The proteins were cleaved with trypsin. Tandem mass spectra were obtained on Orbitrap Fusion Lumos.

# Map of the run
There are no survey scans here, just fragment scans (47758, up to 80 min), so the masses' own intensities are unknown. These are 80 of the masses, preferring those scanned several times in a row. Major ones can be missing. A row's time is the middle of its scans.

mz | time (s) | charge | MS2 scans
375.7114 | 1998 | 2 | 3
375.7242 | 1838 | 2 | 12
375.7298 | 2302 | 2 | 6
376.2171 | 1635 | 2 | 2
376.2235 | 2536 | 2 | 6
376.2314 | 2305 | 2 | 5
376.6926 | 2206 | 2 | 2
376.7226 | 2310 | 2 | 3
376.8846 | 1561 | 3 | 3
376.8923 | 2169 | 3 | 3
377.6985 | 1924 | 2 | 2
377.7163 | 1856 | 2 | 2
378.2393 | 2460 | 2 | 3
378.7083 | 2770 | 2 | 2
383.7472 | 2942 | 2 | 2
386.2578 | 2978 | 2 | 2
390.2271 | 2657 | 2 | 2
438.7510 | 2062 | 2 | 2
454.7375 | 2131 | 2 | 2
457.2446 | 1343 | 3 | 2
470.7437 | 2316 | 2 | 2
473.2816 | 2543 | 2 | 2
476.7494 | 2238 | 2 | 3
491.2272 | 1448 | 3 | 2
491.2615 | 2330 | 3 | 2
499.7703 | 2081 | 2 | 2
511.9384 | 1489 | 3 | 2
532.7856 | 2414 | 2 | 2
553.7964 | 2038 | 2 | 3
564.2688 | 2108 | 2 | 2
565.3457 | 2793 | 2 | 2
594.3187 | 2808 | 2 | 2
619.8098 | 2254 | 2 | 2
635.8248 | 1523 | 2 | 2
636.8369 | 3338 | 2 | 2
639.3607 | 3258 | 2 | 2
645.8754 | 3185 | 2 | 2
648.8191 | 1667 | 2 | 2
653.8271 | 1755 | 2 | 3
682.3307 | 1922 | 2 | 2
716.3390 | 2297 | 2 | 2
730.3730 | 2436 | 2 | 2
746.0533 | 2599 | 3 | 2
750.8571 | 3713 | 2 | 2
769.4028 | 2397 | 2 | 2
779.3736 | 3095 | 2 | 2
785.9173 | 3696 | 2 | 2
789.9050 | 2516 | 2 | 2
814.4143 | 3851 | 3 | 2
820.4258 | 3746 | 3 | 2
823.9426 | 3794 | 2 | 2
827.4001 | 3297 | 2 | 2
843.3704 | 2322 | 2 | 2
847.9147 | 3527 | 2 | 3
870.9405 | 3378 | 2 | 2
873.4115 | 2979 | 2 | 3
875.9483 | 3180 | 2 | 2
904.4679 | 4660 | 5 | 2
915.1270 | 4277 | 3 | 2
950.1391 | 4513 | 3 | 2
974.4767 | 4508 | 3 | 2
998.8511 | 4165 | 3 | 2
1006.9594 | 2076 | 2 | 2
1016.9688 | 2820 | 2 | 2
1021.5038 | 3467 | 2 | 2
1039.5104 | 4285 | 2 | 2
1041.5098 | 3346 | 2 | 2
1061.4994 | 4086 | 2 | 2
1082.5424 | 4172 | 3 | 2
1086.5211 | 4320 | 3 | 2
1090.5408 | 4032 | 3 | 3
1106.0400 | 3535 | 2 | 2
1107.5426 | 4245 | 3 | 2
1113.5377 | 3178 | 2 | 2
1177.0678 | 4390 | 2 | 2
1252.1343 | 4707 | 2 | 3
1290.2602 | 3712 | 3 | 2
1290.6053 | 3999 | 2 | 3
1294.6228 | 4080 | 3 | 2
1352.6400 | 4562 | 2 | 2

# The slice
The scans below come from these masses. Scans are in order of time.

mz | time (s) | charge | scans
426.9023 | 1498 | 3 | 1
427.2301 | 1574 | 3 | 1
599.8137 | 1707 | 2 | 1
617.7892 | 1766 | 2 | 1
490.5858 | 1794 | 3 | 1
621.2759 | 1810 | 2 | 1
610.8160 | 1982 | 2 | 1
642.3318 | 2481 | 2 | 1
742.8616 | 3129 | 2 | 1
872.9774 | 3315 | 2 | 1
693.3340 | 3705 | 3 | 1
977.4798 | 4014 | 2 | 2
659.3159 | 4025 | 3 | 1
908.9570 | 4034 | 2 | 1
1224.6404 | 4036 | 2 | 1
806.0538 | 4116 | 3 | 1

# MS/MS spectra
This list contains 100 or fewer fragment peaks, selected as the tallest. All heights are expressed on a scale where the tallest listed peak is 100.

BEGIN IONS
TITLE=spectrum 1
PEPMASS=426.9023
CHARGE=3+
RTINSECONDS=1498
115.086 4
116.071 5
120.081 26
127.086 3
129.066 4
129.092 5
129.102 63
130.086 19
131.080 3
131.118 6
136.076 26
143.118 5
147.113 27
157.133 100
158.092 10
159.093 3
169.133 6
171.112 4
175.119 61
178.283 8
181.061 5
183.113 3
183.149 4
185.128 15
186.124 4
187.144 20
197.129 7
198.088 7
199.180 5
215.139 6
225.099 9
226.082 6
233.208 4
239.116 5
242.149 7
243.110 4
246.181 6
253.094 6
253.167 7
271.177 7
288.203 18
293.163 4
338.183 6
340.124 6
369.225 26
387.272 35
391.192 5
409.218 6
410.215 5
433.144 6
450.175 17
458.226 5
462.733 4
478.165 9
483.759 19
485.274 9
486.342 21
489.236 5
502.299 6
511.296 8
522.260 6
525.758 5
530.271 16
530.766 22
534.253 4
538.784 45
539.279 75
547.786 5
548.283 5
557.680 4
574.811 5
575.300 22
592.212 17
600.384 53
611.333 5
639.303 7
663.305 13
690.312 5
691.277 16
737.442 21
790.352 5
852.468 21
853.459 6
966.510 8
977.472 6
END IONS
Sequence: ALQNNHDVVLR - 99%
Fragment assignments:
| m/z | ion |
|---|---|
| 157.133 | a2 |
| 158.092 | y1-NH3 |
| 175.119 | y1 |
| 185.128 | b2 |
| 271.177 | y2-NH3 |
| 288.203 | y2 |
| 387.272 | y3 |
| 409.218 | b4-H2O |
| 483.759 | y8++ |
| 486.342 | y4 |
| 538.784 | y9-H2O++ |
| 539.279 | y9-NH3++ |
| 547.786 | y9++ |
| 548.283 | y9++ isotope |
| 852.468 | y7 |
| 966.510 | y8 |

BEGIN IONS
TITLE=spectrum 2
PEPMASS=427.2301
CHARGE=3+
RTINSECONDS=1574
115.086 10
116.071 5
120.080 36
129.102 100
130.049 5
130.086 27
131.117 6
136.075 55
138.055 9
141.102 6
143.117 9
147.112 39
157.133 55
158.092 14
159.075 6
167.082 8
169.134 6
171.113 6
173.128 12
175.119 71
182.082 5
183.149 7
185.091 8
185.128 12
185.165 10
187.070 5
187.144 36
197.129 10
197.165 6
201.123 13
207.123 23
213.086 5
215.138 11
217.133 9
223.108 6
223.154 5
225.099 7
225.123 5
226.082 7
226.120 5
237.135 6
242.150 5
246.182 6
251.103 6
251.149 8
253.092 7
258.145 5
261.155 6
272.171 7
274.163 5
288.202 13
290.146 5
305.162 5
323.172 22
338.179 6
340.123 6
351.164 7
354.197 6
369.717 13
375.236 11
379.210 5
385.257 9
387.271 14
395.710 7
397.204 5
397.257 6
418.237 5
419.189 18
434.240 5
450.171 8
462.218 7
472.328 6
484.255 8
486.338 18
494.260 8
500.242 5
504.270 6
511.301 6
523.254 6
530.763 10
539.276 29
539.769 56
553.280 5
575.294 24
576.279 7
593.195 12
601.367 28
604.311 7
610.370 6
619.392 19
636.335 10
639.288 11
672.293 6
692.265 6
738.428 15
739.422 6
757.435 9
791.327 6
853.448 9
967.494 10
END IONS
Against scan 1, the neutral mass is about 0.98 Da heavier. Recurring here: that scan's b2, y1, y2, y3 and y4. Moved by the same mass, divided by the ion's charge: that scan's y7 to 853.448, y8 to 967.494, y8++ to 484.255.
Sequence: ALQNN(+0.98)HDVVLR - 80%; ALQN(+0.98)NHDVVLR - 15%
The peaks do not settle the modification site.
Fragment assignments (top candidate):
| m/z | ion |
|---|---|
| 157.133 | a2 |
| 158.092 | y1-NH3 |
| 175.119 | y1 |
| 185.128 | b2 |
| 288.202 | y2 |
| 323.172 | y8+++ |
| 369.717 | y6++ |
| 387.271 | y3 |
| 484.255 | y8++ |
| 486.338 | y4 |
| 539.276 | y9-H2O++ |
| 539.769 | y9-NH3++ |
| 553.280 | b10++ |
| 601.367 | y5 |
| 738.428 | y6 |
| 853.448 | y7 |
| 967.494 | y8 |

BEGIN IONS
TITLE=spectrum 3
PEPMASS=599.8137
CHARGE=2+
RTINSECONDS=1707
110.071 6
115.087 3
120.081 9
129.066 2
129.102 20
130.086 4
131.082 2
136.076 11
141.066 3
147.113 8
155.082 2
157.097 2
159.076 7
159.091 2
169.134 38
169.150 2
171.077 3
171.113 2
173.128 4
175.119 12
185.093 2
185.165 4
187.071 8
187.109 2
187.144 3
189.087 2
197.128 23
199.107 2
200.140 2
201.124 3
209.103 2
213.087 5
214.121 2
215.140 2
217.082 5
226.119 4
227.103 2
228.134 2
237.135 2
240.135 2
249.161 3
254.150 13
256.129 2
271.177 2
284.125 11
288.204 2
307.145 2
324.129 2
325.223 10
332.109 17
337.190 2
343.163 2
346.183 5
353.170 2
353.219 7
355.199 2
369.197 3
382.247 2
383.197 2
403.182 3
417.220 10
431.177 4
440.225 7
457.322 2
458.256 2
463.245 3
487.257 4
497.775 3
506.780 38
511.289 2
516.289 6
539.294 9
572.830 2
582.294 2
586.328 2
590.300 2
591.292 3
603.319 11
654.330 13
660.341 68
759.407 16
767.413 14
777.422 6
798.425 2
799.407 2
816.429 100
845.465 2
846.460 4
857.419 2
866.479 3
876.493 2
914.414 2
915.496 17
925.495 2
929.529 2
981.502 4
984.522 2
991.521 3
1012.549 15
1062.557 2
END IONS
Sequence: GEPVGVGSVAGGGR - 99%
Fragment assignments:
| m/z | ion |
|---|---|
| 129.066 | int. AG |
| 129.102 | int. VG-CO |
| 157.097 | int. VG |
| 159.076 | a2 |
| 169.134 | int. PV-CO |
| 171.113 | int. VA |
| 175.119 | y1 |
| 187.071 | b2 |
| 187.109 | int. SV |
| 197.128 | int. PV |
| 199.107 | int. EP-CO |
| 227.103 | int. EP |
| 228.134 | int. VAG |
| 254.150 | int. PVG |
| 256.129 | a3 |
| 284.125 | b3 |
| 346.183 | y4 |
| 353.219 | int. PVGV |
| 355.199 | a4 |
| 383.197 | b4 |
| 417.220 | y5 |
| 458.256 | y11++ |
| 497.775 | y12-H2O++ |
| 506.780 | y12++ |
| 516.289 | y6 |
| 591.292 | prec-NH3++ |
| 603.319 | y7 |
| 660.341 | y8 |
| 759.407 | y9 |
| 798.425 | y10-H2O |
| 799.407 | y10-NH3 |
| 816.429 | y10 |
| 915.496 | y11 |
| 1012.549 | y12 |

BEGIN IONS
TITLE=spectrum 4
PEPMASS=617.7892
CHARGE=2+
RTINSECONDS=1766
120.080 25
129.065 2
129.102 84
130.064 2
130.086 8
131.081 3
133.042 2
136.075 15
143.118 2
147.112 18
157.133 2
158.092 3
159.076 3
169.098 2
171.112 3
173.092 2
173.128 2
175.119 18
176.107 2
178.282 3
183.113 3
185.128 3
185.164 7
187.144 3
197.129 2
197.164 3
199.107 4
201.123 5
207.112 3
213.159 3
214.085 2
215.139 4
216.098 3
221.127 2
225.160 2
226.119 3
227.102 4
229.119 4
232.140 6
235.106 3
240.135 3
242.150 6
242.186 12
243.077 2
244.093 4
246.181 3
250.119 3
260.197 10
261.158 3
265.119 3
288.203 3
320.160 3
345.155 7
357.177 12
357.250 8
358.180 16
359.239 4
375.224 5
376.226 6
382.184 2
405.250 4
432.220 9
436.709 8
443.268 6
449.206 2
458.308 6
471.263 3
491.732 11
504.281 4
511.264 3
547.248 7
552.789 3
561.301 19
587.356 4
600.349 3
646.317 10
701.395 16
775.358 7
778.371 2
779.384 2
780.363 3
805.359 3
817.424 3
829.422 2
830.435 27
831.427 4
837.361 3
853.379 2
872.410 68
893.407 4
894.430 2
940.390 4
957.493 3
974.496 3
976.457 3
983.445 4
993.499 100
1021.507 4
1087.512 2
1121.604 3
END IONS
Sequence: FSQPEVDAEGR - 99%
Fragment assignments:
| m/z | ion |
|---|---|
| 120.080 | immonium F |
| 158.092 | y1-NH3 |
| 175.119 | y1 |
| 207.112 | a2 |
| 232.140 | y2 |
| 235.106 | b2 |
| 265.119 | y5-H2O++ |
| 345.155 | b3-H2O |
| 432.220 | y4 |
| 436.709 | y8++ |
| 491.732 | y9-H2O++ |
| 547.248 | y5 |
| 646.317 | y6 |
| 775.358 | y7 |
| 872.410 | y8 |
| 983.445 | y9-NH3 |

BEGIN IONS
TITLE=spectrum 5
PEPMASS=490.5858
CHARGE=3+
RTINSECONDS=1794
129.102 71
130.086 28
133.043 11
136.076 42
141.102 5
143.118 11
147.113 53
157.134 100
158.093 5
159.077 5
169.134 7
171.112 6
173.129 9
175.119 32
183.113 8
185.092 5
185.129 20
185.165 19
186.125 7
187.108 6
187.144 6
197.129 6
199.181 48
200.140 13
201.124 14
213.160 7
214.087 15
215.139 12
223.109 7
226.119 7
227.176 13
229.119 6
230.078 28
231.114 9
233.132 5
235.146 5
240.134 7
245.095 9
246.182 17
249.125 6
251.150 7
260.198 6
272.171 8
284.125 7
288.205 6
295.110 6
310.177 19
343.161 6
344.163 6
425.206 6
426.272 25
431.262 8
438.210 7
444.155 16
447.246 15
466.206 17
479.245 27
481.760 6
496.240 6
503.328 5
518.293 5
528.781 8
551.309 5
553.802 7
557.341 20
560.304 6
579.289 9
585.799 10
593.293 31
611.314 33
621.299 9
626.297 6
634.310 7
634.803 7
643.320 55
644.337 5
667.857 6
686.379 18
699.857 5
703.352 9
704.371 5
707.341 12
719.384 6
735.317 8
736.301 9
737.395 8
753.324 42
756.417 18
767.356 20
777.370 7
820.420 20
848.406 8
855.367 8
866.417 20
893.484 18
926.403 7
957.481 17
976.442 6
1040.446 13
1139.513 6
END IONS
Sequence: ALDNVHLM(+15.99)EANVK - 99%
Fragment assignments:
| m/z | ion |
|---|---|
| 129.102 | y1-H2O |
| 130.086 | y1-NH3 |
| 147.113 | y1 |
| 157.134 | a2 |
| 185.129 | b2 |
| 246.182 | y2 |
| 343.161 | int. LDN |
| 431.262 | y4 |
| 447.246 | y8-CH4SO++ |
| 466.206 | int. DNVH |
| 479.245 | y8++ |
| 496.240 | b5-NH3 |
| 528.781 | y9++ |
| 553.802 | y10-CH4SO++ |
| 560.304 | y5 |
| 585.799 | y10++ |
| 611.314 | y11-CH4SO++ |
| 634.310 | y11-H2O++ |
| 634.803 | y11-NH3++ |
| 643.320 | y11++ |
| 667.857 | y12-CH4SO++ |
| 699.857 | y12++ |
| 707.341 | y6 |
| 820.420 | y7 |
| 893.484 | y8-CH4SO |
| 957.481 | y8 |

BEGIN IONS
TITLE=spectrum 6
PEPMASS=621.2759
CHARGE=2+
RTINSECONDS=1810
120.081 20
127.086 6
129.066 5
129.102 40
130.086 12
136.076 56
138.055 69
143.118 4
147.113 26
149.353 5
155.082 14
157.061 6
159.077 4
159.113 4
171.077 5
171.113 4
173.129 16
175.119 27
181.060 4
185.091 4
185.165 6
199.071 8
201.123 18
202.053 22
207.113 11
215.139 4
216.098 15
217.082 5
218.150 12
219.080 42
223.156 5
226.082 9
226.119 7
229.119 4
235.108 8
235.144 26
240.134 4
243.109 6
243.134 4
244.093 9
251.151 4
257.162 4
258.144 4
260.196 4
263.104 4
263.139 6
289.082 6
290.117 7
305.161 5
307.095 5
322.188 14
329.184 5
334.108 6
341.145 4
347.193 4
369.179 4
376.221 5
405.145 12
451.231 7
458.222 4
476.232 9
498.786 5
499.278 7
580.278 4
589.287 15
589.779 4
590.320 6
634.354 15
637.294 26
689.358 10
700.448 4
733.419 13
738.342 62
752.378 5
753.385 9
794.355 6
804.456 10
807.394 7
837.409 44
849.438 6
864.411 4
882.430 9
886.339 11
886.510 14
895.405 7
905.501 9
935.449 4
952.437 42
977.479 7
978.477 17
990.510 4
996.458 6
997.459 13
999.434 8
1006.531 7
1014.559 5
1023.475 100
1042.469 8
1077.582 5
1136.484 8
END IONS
Sequence: AM(+15.99)ADVTGEEFR - 99%
Fragment assignments:
| m/z | ion |
|---|---|
| 120.081 | immonium F |
| 155.082 | b2-CH4SO |
| 175.119 | y1 |
| 219.080 | b2 |
| 226.119 | b3-CH4SO |
| 240.134 | int. VTG-H2O |
| 258.144 | int. VTG |
| 290.117 | b3 |
| 305.161 | y2-NH3 |
| 322.188 | y2 |
| 334.108 | int. M(+15.99)AD |
| 341.145 | b4-CH4SO |
| 405.145 | b4 |
| 451.231 | y3 |
| 580.278 | y4 |
| 637.294 | y5 |
| 738.342 | y6 |
| 837.409 | y7 |
| 952.437 | y8 |
| 1023.475 | y9 |

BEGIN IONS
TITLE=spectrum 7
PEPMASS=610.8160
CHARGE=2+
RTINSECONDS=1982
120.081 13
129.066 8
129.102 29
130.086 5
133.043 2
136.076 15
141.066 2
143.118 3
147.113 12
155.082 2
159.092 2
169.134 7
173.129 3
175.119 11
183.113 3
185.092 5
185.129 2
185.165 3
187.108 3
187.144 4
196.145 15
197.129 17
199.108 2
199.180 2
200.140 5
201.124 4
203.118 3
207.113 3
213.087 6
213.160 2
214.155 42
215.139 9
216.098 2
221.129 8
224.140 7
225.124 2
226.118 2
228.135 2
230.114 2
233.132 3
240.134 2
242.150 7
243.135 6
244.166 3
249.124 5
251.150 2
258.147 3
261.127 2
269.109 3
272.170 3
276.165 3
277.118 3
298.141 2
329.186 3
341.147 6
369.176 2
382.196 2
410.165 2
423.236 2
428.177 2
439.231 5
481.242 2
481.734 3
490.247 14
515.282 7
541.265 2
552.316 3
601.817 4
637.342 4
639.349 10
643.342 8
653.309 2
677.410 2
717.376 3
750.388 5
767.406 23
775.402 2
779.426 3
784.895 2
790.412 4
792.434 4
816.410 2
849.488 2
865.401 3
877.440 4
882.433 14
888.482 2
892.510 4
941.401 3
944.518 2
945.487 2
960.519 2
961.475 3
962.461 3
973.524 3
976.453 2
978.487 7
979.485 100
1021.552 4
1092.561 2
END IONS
Sequence: QIPDQSIYTR - 99%
Fragment assignments:
| m/z | ion |
|---|---|
| 136.076 | immonium Y |
| 173.129 | int. SI-CO |
| 175.119 | y1 |
| 183.113 | int. SI-H2O |
| 185.092 | int. PD-CO |
| 201.124 | int. SI |
| 213.087 | int. PD |
| 214.155 | a2 |
| 216.098 | int. QS |
| 224.140 | b2-H2O |
| 225.124 | b2-NH3 |
| 242.150 | b2 |
| 276.165 | y2 |
| 341.147 | int. PDQ |
| 428.177 | int. PDQS |
| 439.231 | y3 |
| 481.242 | y8-H2O++ |
| 481.734 | y8-NH3++ |
| 490.247 | y8++ |
| 541.265 | int. PDQSI |
| 552.316 | y4 |
| 601.817 | prec-H2O++ |
| 639.349 | y5 |
| 767.406 | y6 |
| 865.401 | y7-NH3 |
| 882.433 | y7 |
| 961.475 | y8-H2O |
| 962.461 | y8-NH3 |
| 979.485 | y8 |
| 1092.561 | y9 |

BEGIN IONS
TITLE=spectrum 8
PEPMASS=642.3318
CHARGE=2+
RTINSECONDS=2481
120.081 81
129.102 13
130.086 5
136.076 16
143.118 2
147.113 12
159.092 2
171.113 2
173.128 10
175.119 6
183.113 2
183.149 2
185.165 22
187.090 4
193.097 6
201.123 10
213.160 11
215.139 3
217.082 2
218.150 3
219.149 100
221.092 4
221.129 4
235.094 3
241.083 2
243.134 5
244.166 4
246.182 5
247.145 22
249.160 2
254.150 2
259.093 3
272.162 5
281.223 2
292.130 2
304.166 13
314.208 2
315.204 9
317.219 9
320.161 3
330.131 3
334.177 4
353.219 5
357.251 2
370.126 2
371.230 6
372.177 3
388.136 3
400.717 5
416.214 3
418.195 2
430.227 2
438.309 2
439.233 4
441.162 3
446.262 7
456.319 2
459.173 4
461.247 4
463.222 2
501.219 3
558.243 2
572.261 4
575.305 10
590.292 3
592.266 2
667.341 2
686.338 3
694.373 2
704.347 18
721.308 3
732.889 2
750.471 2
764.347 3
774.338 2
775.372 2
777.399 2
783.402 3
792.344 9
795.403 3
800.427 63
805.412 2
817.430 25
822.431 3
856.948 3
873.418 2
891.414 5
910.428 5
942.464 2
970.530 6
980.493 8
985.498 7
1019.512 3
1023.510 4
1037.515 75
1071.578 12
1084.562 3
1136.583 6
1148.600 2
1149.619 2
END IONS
Sequence: FVGYLEEEAVK - 99%
Fragment assignments:
| m/z | ion |
|---|---|
| 120.081 | immonium F |
| 129.102 | y1-H2O |
| 130.086 | y1-NH3 |
| 136.076 | immonium Y |
| 143.118 | int. AV-CO |
| 147.113 | y1 |
| 171.113 | int. AV |
| 193.097 | int. GY-CO |
| 215.139 | int. LE-CO |
| 219.149 | a2 |
| 221.092 | int. GY |
| 241.083 | int. EE-H2O |
| 243.134 | int. LE |
| 246.182 | y2 |
| 247.145 | b2 |
| 259.093 | int. EE |
| 304.166 | b3 |
| 317.219 | y3 |
| 320.161 | int. VGY |
| 330.131 | int. EEA |
| 334.177 | int. GYL |
| 370.126 | int. EEE-H2O |
| 372.177 | int. LEE |
| 388.136 | int. EEE |
| 446.262 | y4 |
| 459.173 | int. EEEA |
| 463.222 | int. GYLE |
| 501.219 | int. LEEE |
| 575.305 | y5 |
| 686.338 | y6-H2O |
| 704.347 | y6 |
| 817.430 | y7 |
| 980.493 | y8 |
| 1019.512 | y9-H2O |
| 1037.515 | y9 |
| 1136.583 | y10 |

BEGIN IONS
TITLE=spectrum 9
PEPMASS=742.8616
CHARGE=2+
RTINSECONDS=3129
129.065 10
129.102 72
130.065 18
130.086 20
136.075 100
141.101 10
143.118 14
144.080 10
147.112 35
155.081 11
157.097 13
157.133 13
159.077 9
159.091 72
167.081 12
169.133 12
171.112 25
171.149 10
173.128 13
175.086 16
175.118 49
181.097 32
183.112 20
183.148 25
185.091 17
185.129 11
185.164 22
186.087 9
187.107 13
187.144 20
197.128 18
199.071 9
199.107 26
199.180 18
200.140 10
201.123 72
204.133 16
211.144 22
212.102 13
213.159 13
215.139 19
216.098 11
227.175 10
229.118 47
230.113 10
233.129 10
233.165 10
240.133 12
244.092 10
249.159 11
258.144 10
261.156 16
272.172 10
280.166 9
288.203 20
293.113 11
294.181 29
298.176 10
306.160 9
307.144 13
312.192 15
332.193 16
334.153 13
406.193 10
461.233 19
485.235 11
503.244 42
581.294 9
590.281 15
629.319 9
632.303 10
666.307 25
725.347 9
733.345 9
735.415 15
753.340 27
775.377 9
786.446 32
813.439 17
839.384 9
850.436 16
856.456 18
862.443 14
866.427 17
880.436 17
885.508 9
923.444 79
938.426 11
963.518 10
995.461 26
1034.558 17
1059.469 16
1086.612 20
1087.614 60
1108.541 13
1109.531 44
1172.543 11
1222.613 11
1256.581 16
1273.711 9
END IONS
Sequence: EVFWGLYEEGQK - 99%
Fragment assignments:
| m/z | ion |
|---|---|
| 129.102 | y1-H2O |
| 130.086 | y1-NH3 |
| 136.075 | immonium Y |
| 147.112 | y1 |
| 159.091 | immonium W |
| 201.123 | a2 |
| 229.118 | b2 |
| 258.144 | y2-NH3 |
| 332.193 | y3 |
| 461.233 | y4 |
| 590.281 | y5 |
| 753.340 | y6 |
| 866.427 | y7 |
| 923.444 | y8 |
| 1109.531 | y9 |
| 1256.581 | y10 |

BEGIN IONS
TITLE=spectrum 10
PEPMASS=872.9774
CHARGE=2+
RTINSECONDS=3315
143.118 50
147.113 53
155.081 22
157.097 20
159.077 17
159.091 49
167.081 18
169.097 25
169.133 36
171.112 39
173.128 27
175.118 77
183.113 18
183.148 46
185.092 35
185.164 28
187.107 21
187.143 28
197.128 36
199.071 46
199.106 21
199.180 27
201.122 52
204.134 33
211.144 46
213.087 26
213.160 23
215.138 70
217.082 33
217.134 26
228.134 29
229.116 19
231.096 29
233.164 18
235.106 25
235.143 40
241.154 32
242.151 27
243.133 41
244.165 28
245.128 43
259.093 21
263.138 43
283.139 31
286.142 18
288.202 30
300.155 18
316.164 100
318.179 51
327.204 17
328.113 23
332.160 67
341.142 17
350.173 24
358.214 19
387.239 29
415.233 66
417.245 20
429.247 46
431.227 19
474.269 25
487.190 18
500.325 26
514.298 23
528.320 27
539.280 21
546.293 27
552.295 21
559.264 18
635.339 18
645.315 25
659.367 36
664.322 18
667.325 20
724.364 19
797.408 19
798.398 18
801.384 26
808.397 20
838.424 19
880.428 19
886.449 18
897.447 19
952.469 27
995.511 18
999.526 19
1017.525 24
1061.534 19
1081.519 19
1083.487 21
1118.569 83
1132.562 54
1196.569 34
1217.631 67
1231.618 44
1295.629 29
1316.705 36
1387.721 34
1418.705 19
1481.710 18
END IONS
Sequence: IPFAVVGSN(+0.98)TVLEVNGK - 90%
Fragment assignments:
| m/z | ion |
|---|---|
| 147.113 | y1 |
| 183.148 | a2 |
| 187.107 | y2-NH3 |
| 204.134 | y2 |
| 211.144 | b2 |
| 316.164 | int. PFA |
| 318.179 | y3 |
| 327.204 | int. AVVG |
| 358.214 | b3 |
| 415.233 | int. PFAV |
| 417.245 | y4 |
| 429.247 | b4 |
| 500.325 | a5 |
| 514.298 | int. PFAVV |
| 528.320 | b5 |
| 546.293 | y5 |
| 659.367 | y6 |
| 1061.534 | y10 |
| 1118.569 | y11 |
| 1217.631 | y12 |
| 1316.705 | y13 |
| 1387.721 | y14 |

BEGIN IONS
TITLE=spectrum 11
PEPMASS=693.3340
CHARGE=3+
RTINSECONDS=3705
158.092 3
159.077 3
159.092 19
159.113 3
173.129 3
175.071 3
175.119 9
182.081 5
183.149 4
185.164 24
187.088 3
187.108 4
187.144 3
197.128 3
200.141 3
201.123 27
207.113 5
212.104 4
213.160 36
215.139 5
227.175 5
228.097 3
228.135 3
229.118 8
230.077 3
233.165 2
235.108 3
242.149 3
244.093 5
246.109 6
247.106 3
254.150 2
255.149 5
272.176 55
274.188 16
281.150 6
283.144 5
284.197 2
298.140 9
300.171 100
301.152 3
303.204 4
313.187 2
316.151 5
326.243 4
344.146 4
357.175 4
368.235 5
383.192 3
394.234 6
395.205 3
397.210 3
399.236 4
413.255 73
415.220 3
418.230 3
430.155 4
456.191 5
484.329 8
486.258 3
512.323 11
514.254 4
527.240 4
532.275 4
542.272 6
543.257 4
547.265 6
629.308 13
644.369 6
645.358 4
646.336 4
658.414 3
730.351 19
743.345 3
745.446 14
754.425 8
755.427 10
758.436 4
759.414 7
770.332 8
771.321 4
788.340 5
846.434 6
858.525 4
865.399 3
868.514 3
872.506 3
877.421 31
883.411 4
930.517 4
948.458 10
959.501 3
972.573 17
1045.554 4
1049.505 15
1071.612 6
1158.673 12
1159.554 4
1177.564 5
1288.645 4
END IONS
Sequence: SGTIDANELQTAFTSFGYR - 99%
Fragment assignments:
| m/z | ion |
|---|---|
| 158.092 | y1-NH3 |
| 175.119 | y1 |
| 228.097 | b3-H2O |
| 246.109 | b3 |
| 395.205 | y3 |
| 542.272 | y4 |
| 629.308 | y5 |
| 730.351 | y6 |
| 770.332 | b8-H2O |
| 771.321 | b8-NH3 |
| 788.340 | b8 |
| 877.421 | y7 |
| 883.411 | b9-H2O |
| 948.458 | y8 |
| 1049.505 | y9 |
| 1159.554 | y10-H2O |
| 1177.564 | y10 |

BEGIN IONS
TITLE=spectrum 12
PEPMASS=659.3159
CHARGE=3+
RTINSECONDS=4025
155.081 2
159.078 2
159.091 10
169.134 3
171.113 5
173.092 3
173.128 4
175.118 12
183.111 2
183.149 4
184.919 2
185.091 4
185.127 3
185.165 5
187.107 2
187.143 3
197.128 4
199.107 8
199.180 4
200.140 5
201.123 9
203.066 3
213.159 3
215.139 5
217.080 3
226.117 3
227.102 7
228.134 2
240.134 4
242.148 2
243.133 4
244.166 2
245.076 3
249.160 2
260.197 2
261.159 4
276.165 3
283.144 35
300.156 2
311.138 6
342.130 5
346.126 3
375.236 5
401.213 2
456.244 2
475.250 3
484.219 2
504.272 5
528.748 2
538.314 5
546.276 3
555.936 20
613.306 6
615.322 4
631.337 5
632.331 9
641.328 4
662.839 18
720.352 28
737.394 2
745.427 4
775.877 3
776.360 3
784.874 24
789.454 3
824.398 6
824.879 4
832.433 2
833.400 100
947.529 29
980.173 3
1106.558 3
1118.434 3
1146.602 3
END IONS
Sequence: FYPEDVSEELIQEVTR + a sodium ion in place of a proton (+21.982 Da) (site open) - 90%
Fragment assignments:
| m/z | ion |
|---|---|
| 173.128 | int. VT-CO |
| 175.118 | y1 |
| 183.111 | int. VT-H2O |
| 187.107 | int. VS |
| 199.107 | int. PE-CO |
| 201.123 | int. VT |
| 215.139 | int. EL-CO |
| 217.080 | int. ED-CO |
| 227.102 | int. PE |
| 242.148 | int. IQ |
| 243.133 | int. EL |
| 245.076 | int. ED |
| 276.165 | y2 |
| 283.144 | a2 |
| 311.138 | b2 |
| 342.130 | int. PED |
| 375.236 | y3 |
| 504.272 | y4 |
| 555.936 | y14+++ |
| 613.306 | y10++ |
| 615.322 | y5-NH3 |
| 632.331 | y5 |
| 662.839 | y11++ |
| 720.352 | y12++ |
| 745.427 | y6 |
| 775.877 | y13-H2O++ |
| 776.360 | y13-NH3++ |
| 784.874 | y13++ |
| 824.398 | y14-H2O++ |
| 824.879 | y14-NH3++ |
| 833.400 | y14++ |
| 1118.434 | b9 |

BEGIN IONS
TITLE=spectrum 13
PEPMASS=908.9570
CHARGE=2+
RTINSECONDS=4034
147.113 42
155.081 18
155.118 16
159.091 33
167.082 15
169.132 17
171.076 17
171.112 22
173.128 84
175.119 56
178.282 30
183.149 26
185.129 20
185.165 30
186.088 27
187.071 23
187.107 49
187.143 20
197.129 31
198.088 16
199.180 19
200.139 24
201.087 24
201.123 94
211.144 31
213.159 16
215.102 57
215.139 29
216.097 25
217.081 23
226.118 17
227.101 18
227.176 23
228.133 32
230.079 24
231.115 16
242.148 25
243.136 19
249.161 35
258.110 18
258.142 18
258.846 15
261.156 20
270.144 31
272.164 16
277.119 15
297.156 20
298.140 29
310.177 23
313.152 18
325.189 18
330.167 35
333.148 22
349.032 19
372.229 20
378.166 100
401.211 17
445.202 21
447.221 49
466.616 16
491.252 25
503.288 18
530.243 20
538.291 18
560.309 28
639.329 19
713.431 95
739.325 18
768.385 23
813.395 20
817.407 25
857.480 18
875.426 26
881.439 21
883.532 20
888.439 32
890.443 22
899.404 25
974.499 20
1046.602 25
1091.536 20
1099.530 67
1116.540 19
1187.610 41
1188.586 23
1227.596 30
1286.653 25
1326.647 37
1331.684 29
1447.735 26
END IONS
Sequence: DVYIVQSLMETDLYK - 99%
Fragment assignments:
| m/z | ion |
|---|---|
| 147.113 | y1 |
| 187.107 | a2 |
| 215.102 | b2 |
| 310.177 | y2 |
| 330.167 | int. TDL |
| 378.166 | b3 |
| 491.252 | b4 |
| 538.291 | y4 |
| 639.329 | y5 |
| 768.385 | y6 |
| 899.404 | y7 |
| 1099.530 | y9 |
| 1227.596 | y10 |
| 1326.647 | y11 |

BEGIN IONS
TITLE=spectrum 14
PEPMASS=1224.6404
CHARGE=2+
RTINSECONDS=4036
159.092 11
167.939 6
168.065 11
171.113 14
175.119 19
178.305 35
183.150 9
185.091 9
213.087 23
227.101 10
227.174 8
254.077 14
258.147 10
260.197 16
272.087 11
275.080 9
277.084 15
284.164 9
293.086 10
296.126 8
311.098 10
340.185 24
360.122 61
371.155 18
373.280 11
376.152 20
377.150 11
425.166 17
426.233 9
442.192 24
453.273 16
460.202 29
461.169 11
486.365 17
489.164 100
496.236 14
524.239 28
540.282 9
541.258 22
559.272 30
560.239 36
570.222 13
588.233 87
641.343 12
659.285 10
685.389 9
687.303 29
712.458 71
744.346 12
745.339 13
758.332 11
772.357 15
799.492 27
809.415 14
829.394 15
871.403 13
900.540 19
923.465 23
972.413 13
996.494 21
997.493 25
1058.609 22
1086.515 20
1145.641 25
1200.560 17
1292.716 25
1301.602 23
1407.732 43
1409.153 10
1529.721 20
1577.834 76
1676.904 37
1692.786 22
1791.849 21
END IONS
Sequence: ALPDM(+15.99)EVVGLN(+0.98)FSSATSPELLLK - 98%
Fragment assignments:
| m/z | ion |
|---|---|
| 260.197 | y2 |
| 340.185 | int. PEL |
| 360.122 | int. PDM(+15.99) |
| 373.280 | y3 |
| 376.152 | int. M(+15.99)EV |
| 453.273 | int. PELL |
| 486.365 | y4 |
| 489.164 | int. PDM(+15.99)E |
| 588.233 | int. PDM(+15.99)EV |
| 687.303 | int. PDM(+15.99)EVV |
| 712.458 | y6 |
| 772.357 | b7 |
| 799.492 | y7 |
| 900.540 | y8 |
| 1058.609 | y10 |
| 1145.641 | y11 |
| 1292.716 | y12 |
| 1407.732 | y13 |
| 1577.834 | y15 |
| 1676.904 | y16 |

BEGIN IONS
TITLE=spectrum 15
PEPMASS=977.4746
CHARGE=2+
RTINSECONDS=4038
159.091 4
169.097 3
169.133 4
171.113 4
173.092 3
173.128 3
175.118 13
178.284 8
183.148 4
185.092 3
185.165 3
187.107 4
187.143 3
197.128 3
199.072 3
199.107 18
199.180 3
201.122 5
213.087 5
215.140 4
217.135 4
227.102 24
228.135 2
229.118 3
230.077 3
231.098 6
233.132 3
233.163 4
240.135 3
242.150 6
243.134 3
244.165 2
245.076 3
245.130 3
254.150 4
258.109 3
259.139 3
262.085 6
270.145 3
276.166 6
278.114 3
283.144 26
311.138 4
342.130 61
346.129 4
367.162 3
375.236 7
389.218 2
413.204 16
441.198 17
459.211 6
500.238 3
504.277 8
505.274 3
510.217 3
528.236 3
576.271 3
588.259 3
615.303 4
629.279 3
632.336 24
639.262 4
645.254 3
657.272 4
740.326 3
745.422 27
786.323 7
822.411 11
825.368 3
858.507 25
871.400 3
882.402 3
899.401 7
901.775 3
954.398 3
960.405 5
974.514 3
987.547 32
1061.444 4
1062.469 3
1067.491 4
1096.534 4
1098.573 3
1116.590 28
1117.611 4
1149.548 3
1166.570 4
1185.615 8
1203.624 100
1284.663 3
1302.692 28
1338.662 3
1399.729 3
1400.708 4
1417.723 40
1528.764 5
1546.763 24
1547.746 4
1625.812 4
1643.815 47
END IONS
Relative to scan 12, the neutral mass is about 21.99 Da lighter. Shared peaks include scan 12's b2, y1, y2, y3, y4, y5 and y6. Moved by the same mass, divided by the ion's charge: scan 12's y14++ to 822.411.
Sequence: FYPEDVSEELIQEVTR - 99%
Fragment assignments:
| m/z | ion |
|---|---|
| 169.097 | int. VS-H2O |
| 173.128 | int. VT-CO |
| 175.118 | y1 |
| 187.107 | int. VS |
| 199.107 | int. PE-CO |
| 201.122 | int. VT |
| 215.140 | int. EL-CO |
| 227.102 | int. PE |
| 229.118 | int. EV |
| 242.150 | int. IQ |
| 243.134 | int. EL |
| 245.076 | int. ED |
| 258.109 | int. QE |
| 259.139 | y2-NH3 |
| 276.166 | y2 |
| 283.144 | a2 |
| 311.138 | b2 |
| 342.130 | int. PED |
| 375.236 | y3 |
| 441.198 | int. PEDV |
| 459.211 | int. SEEL |
| 504.277 | y4 |
| 632.336 | y5 |
| 657.272 | int. PEDVSE |
| 745.422 | y6 |
| 822.411 | y14++ |
| 858.507 | y7 |
| 987.547 | y8 |
| 1098.573 | y9-H2O |
| 1116.590 | y9 |
| 1185.615 | y10-H2O |
| 1203.624 | y10 |
| 1302.692 | y11 |
| 1417.723 | y12 |
| 1528.764 | y13-H2O |
| 1546.763 | y13 |
| 1625.812 | y14-H2O |
| 1643.815 | y14 |

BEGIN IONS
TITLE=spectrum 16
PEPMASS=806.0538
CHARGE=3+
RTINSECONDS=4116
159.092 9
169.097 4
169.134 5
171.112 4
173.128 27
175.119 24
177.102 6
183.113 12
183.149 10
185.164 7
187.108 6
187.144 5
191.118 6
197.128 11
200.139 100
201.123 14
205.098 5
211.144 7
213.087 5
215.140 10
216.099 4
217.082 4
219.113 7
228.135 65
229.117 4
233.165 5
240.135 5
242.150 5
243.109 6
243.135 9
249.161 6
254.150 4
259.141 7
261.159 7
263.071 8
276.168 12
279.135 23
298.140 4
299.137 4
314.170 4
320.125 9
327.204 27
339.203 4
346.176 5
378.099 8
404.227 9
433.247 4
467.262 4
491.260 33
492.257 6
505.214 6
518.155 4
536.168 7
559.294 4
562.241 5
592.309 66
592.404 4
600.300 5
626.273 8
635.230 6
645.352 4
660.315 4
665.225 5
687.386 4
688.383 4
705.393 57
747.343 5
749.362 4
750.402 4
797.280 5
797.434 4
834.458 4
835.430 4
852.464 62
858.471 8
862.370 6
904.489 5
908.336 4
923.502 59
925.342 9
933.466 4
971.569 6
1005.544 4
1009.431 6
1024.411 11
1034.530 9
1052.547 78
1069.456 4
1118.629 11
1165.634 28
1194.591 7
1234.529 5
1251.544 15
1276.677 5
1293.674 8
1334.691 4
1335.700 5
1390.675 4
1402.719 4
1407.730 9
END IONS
Sequence: NIVSADM(+15.99)DFNQLEAFLTSQTR - 99%
Fragment assignments:
| m/z | ion |
|---|---|
| 169.097 | int. VS-H2O |
| 175.119 | y1 |
| 187.108 | int. VS |
| 187.144 | int. LT-CO |
| 191.118 | int. AF-CO |
| 197.128 | int. LT-H2O |
| 200.139 | a2 |
| 215.140 | int. LT |
| 216.099 | int. SQ |
| 219.113 | int. AF |
| 228.135 | b2 |
| 242.150 | int. QL |
| 243.109 | int. NQ |
| 243.135 | int. LE |
| 259.141 | y2-NH3 |
| 263.071 | int. DM(+15.99) |
| 276.168 | y2 |
| 327.204 | b3 |
| 378.099 | int. DM(+15.99)D |
| 404.227 | y3 |
| 433.247 | int. AFLT |
| 467.262 | b5-H2O |
| 491.260 | y4 |
| 592.309 | y5 |
| 600.300 | b6 |
| 687.386 | y6-H2O |
| 705.393 | y6 |
| 747.343 | b7 |
| 834.458 | y7-H2O |
| 835.430 | y7-NH3 |
| 852.464 | y7 |
| 862.370 | b8 |
| 923.502 | y8 |
| 1009.431 | b9 |
| 1034.530 | y9-H2O |
| 1052.547 | y9 |
| 1165.634 | y10 |
| 1234.529 | b11-NH3 |
| 1251.544 | b11 |
| 1276.677 | y11-NH3 |
| 1293.674 | y11 |
| 1407.730 | y12 |

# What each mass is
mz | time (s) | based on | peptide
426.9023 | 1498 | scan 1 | ALQNNHDVVLR
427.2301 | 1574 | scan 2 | ALQNN(+0.98)HDVVLR (site uncertain)
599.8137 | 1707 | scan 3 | GEPVGVGSVAGGGR
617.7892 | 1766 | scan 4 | FSQPEVDAEGR
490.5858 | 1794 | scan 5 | ALDNVHLM(+15.99)EANVK
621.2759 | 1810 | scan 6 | AM(+15.99)ADVTGEEFR
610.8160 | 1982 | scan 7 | QIPDQSIYTR
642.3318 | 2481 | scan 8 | FVGYLEEEAVK
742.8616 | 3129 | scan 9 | EVFWGLYEEGQK
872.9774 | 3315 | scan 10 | IPFAVVGSN(+0.98)TVLEVNGK
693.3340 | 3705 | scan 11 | SGTIDANELQTAFTSFGYR
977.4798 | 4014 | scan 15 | FYPEDVSEELIQEVTR
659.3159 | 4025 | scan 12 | FYPEDVSEELIQEVTR, carrying a sodium ion in place of a proton (+21.982 Da) at an undetermined site
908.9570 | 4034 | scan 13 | DVYIVQSLMETDLYK
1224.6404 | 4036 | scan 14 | ALPDM(+15.99)EVVGLN(+0.98)FSSATSPELLLK
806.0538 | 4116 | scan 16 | NIVSADM(+15.99)DFNQLEAFLTSQTR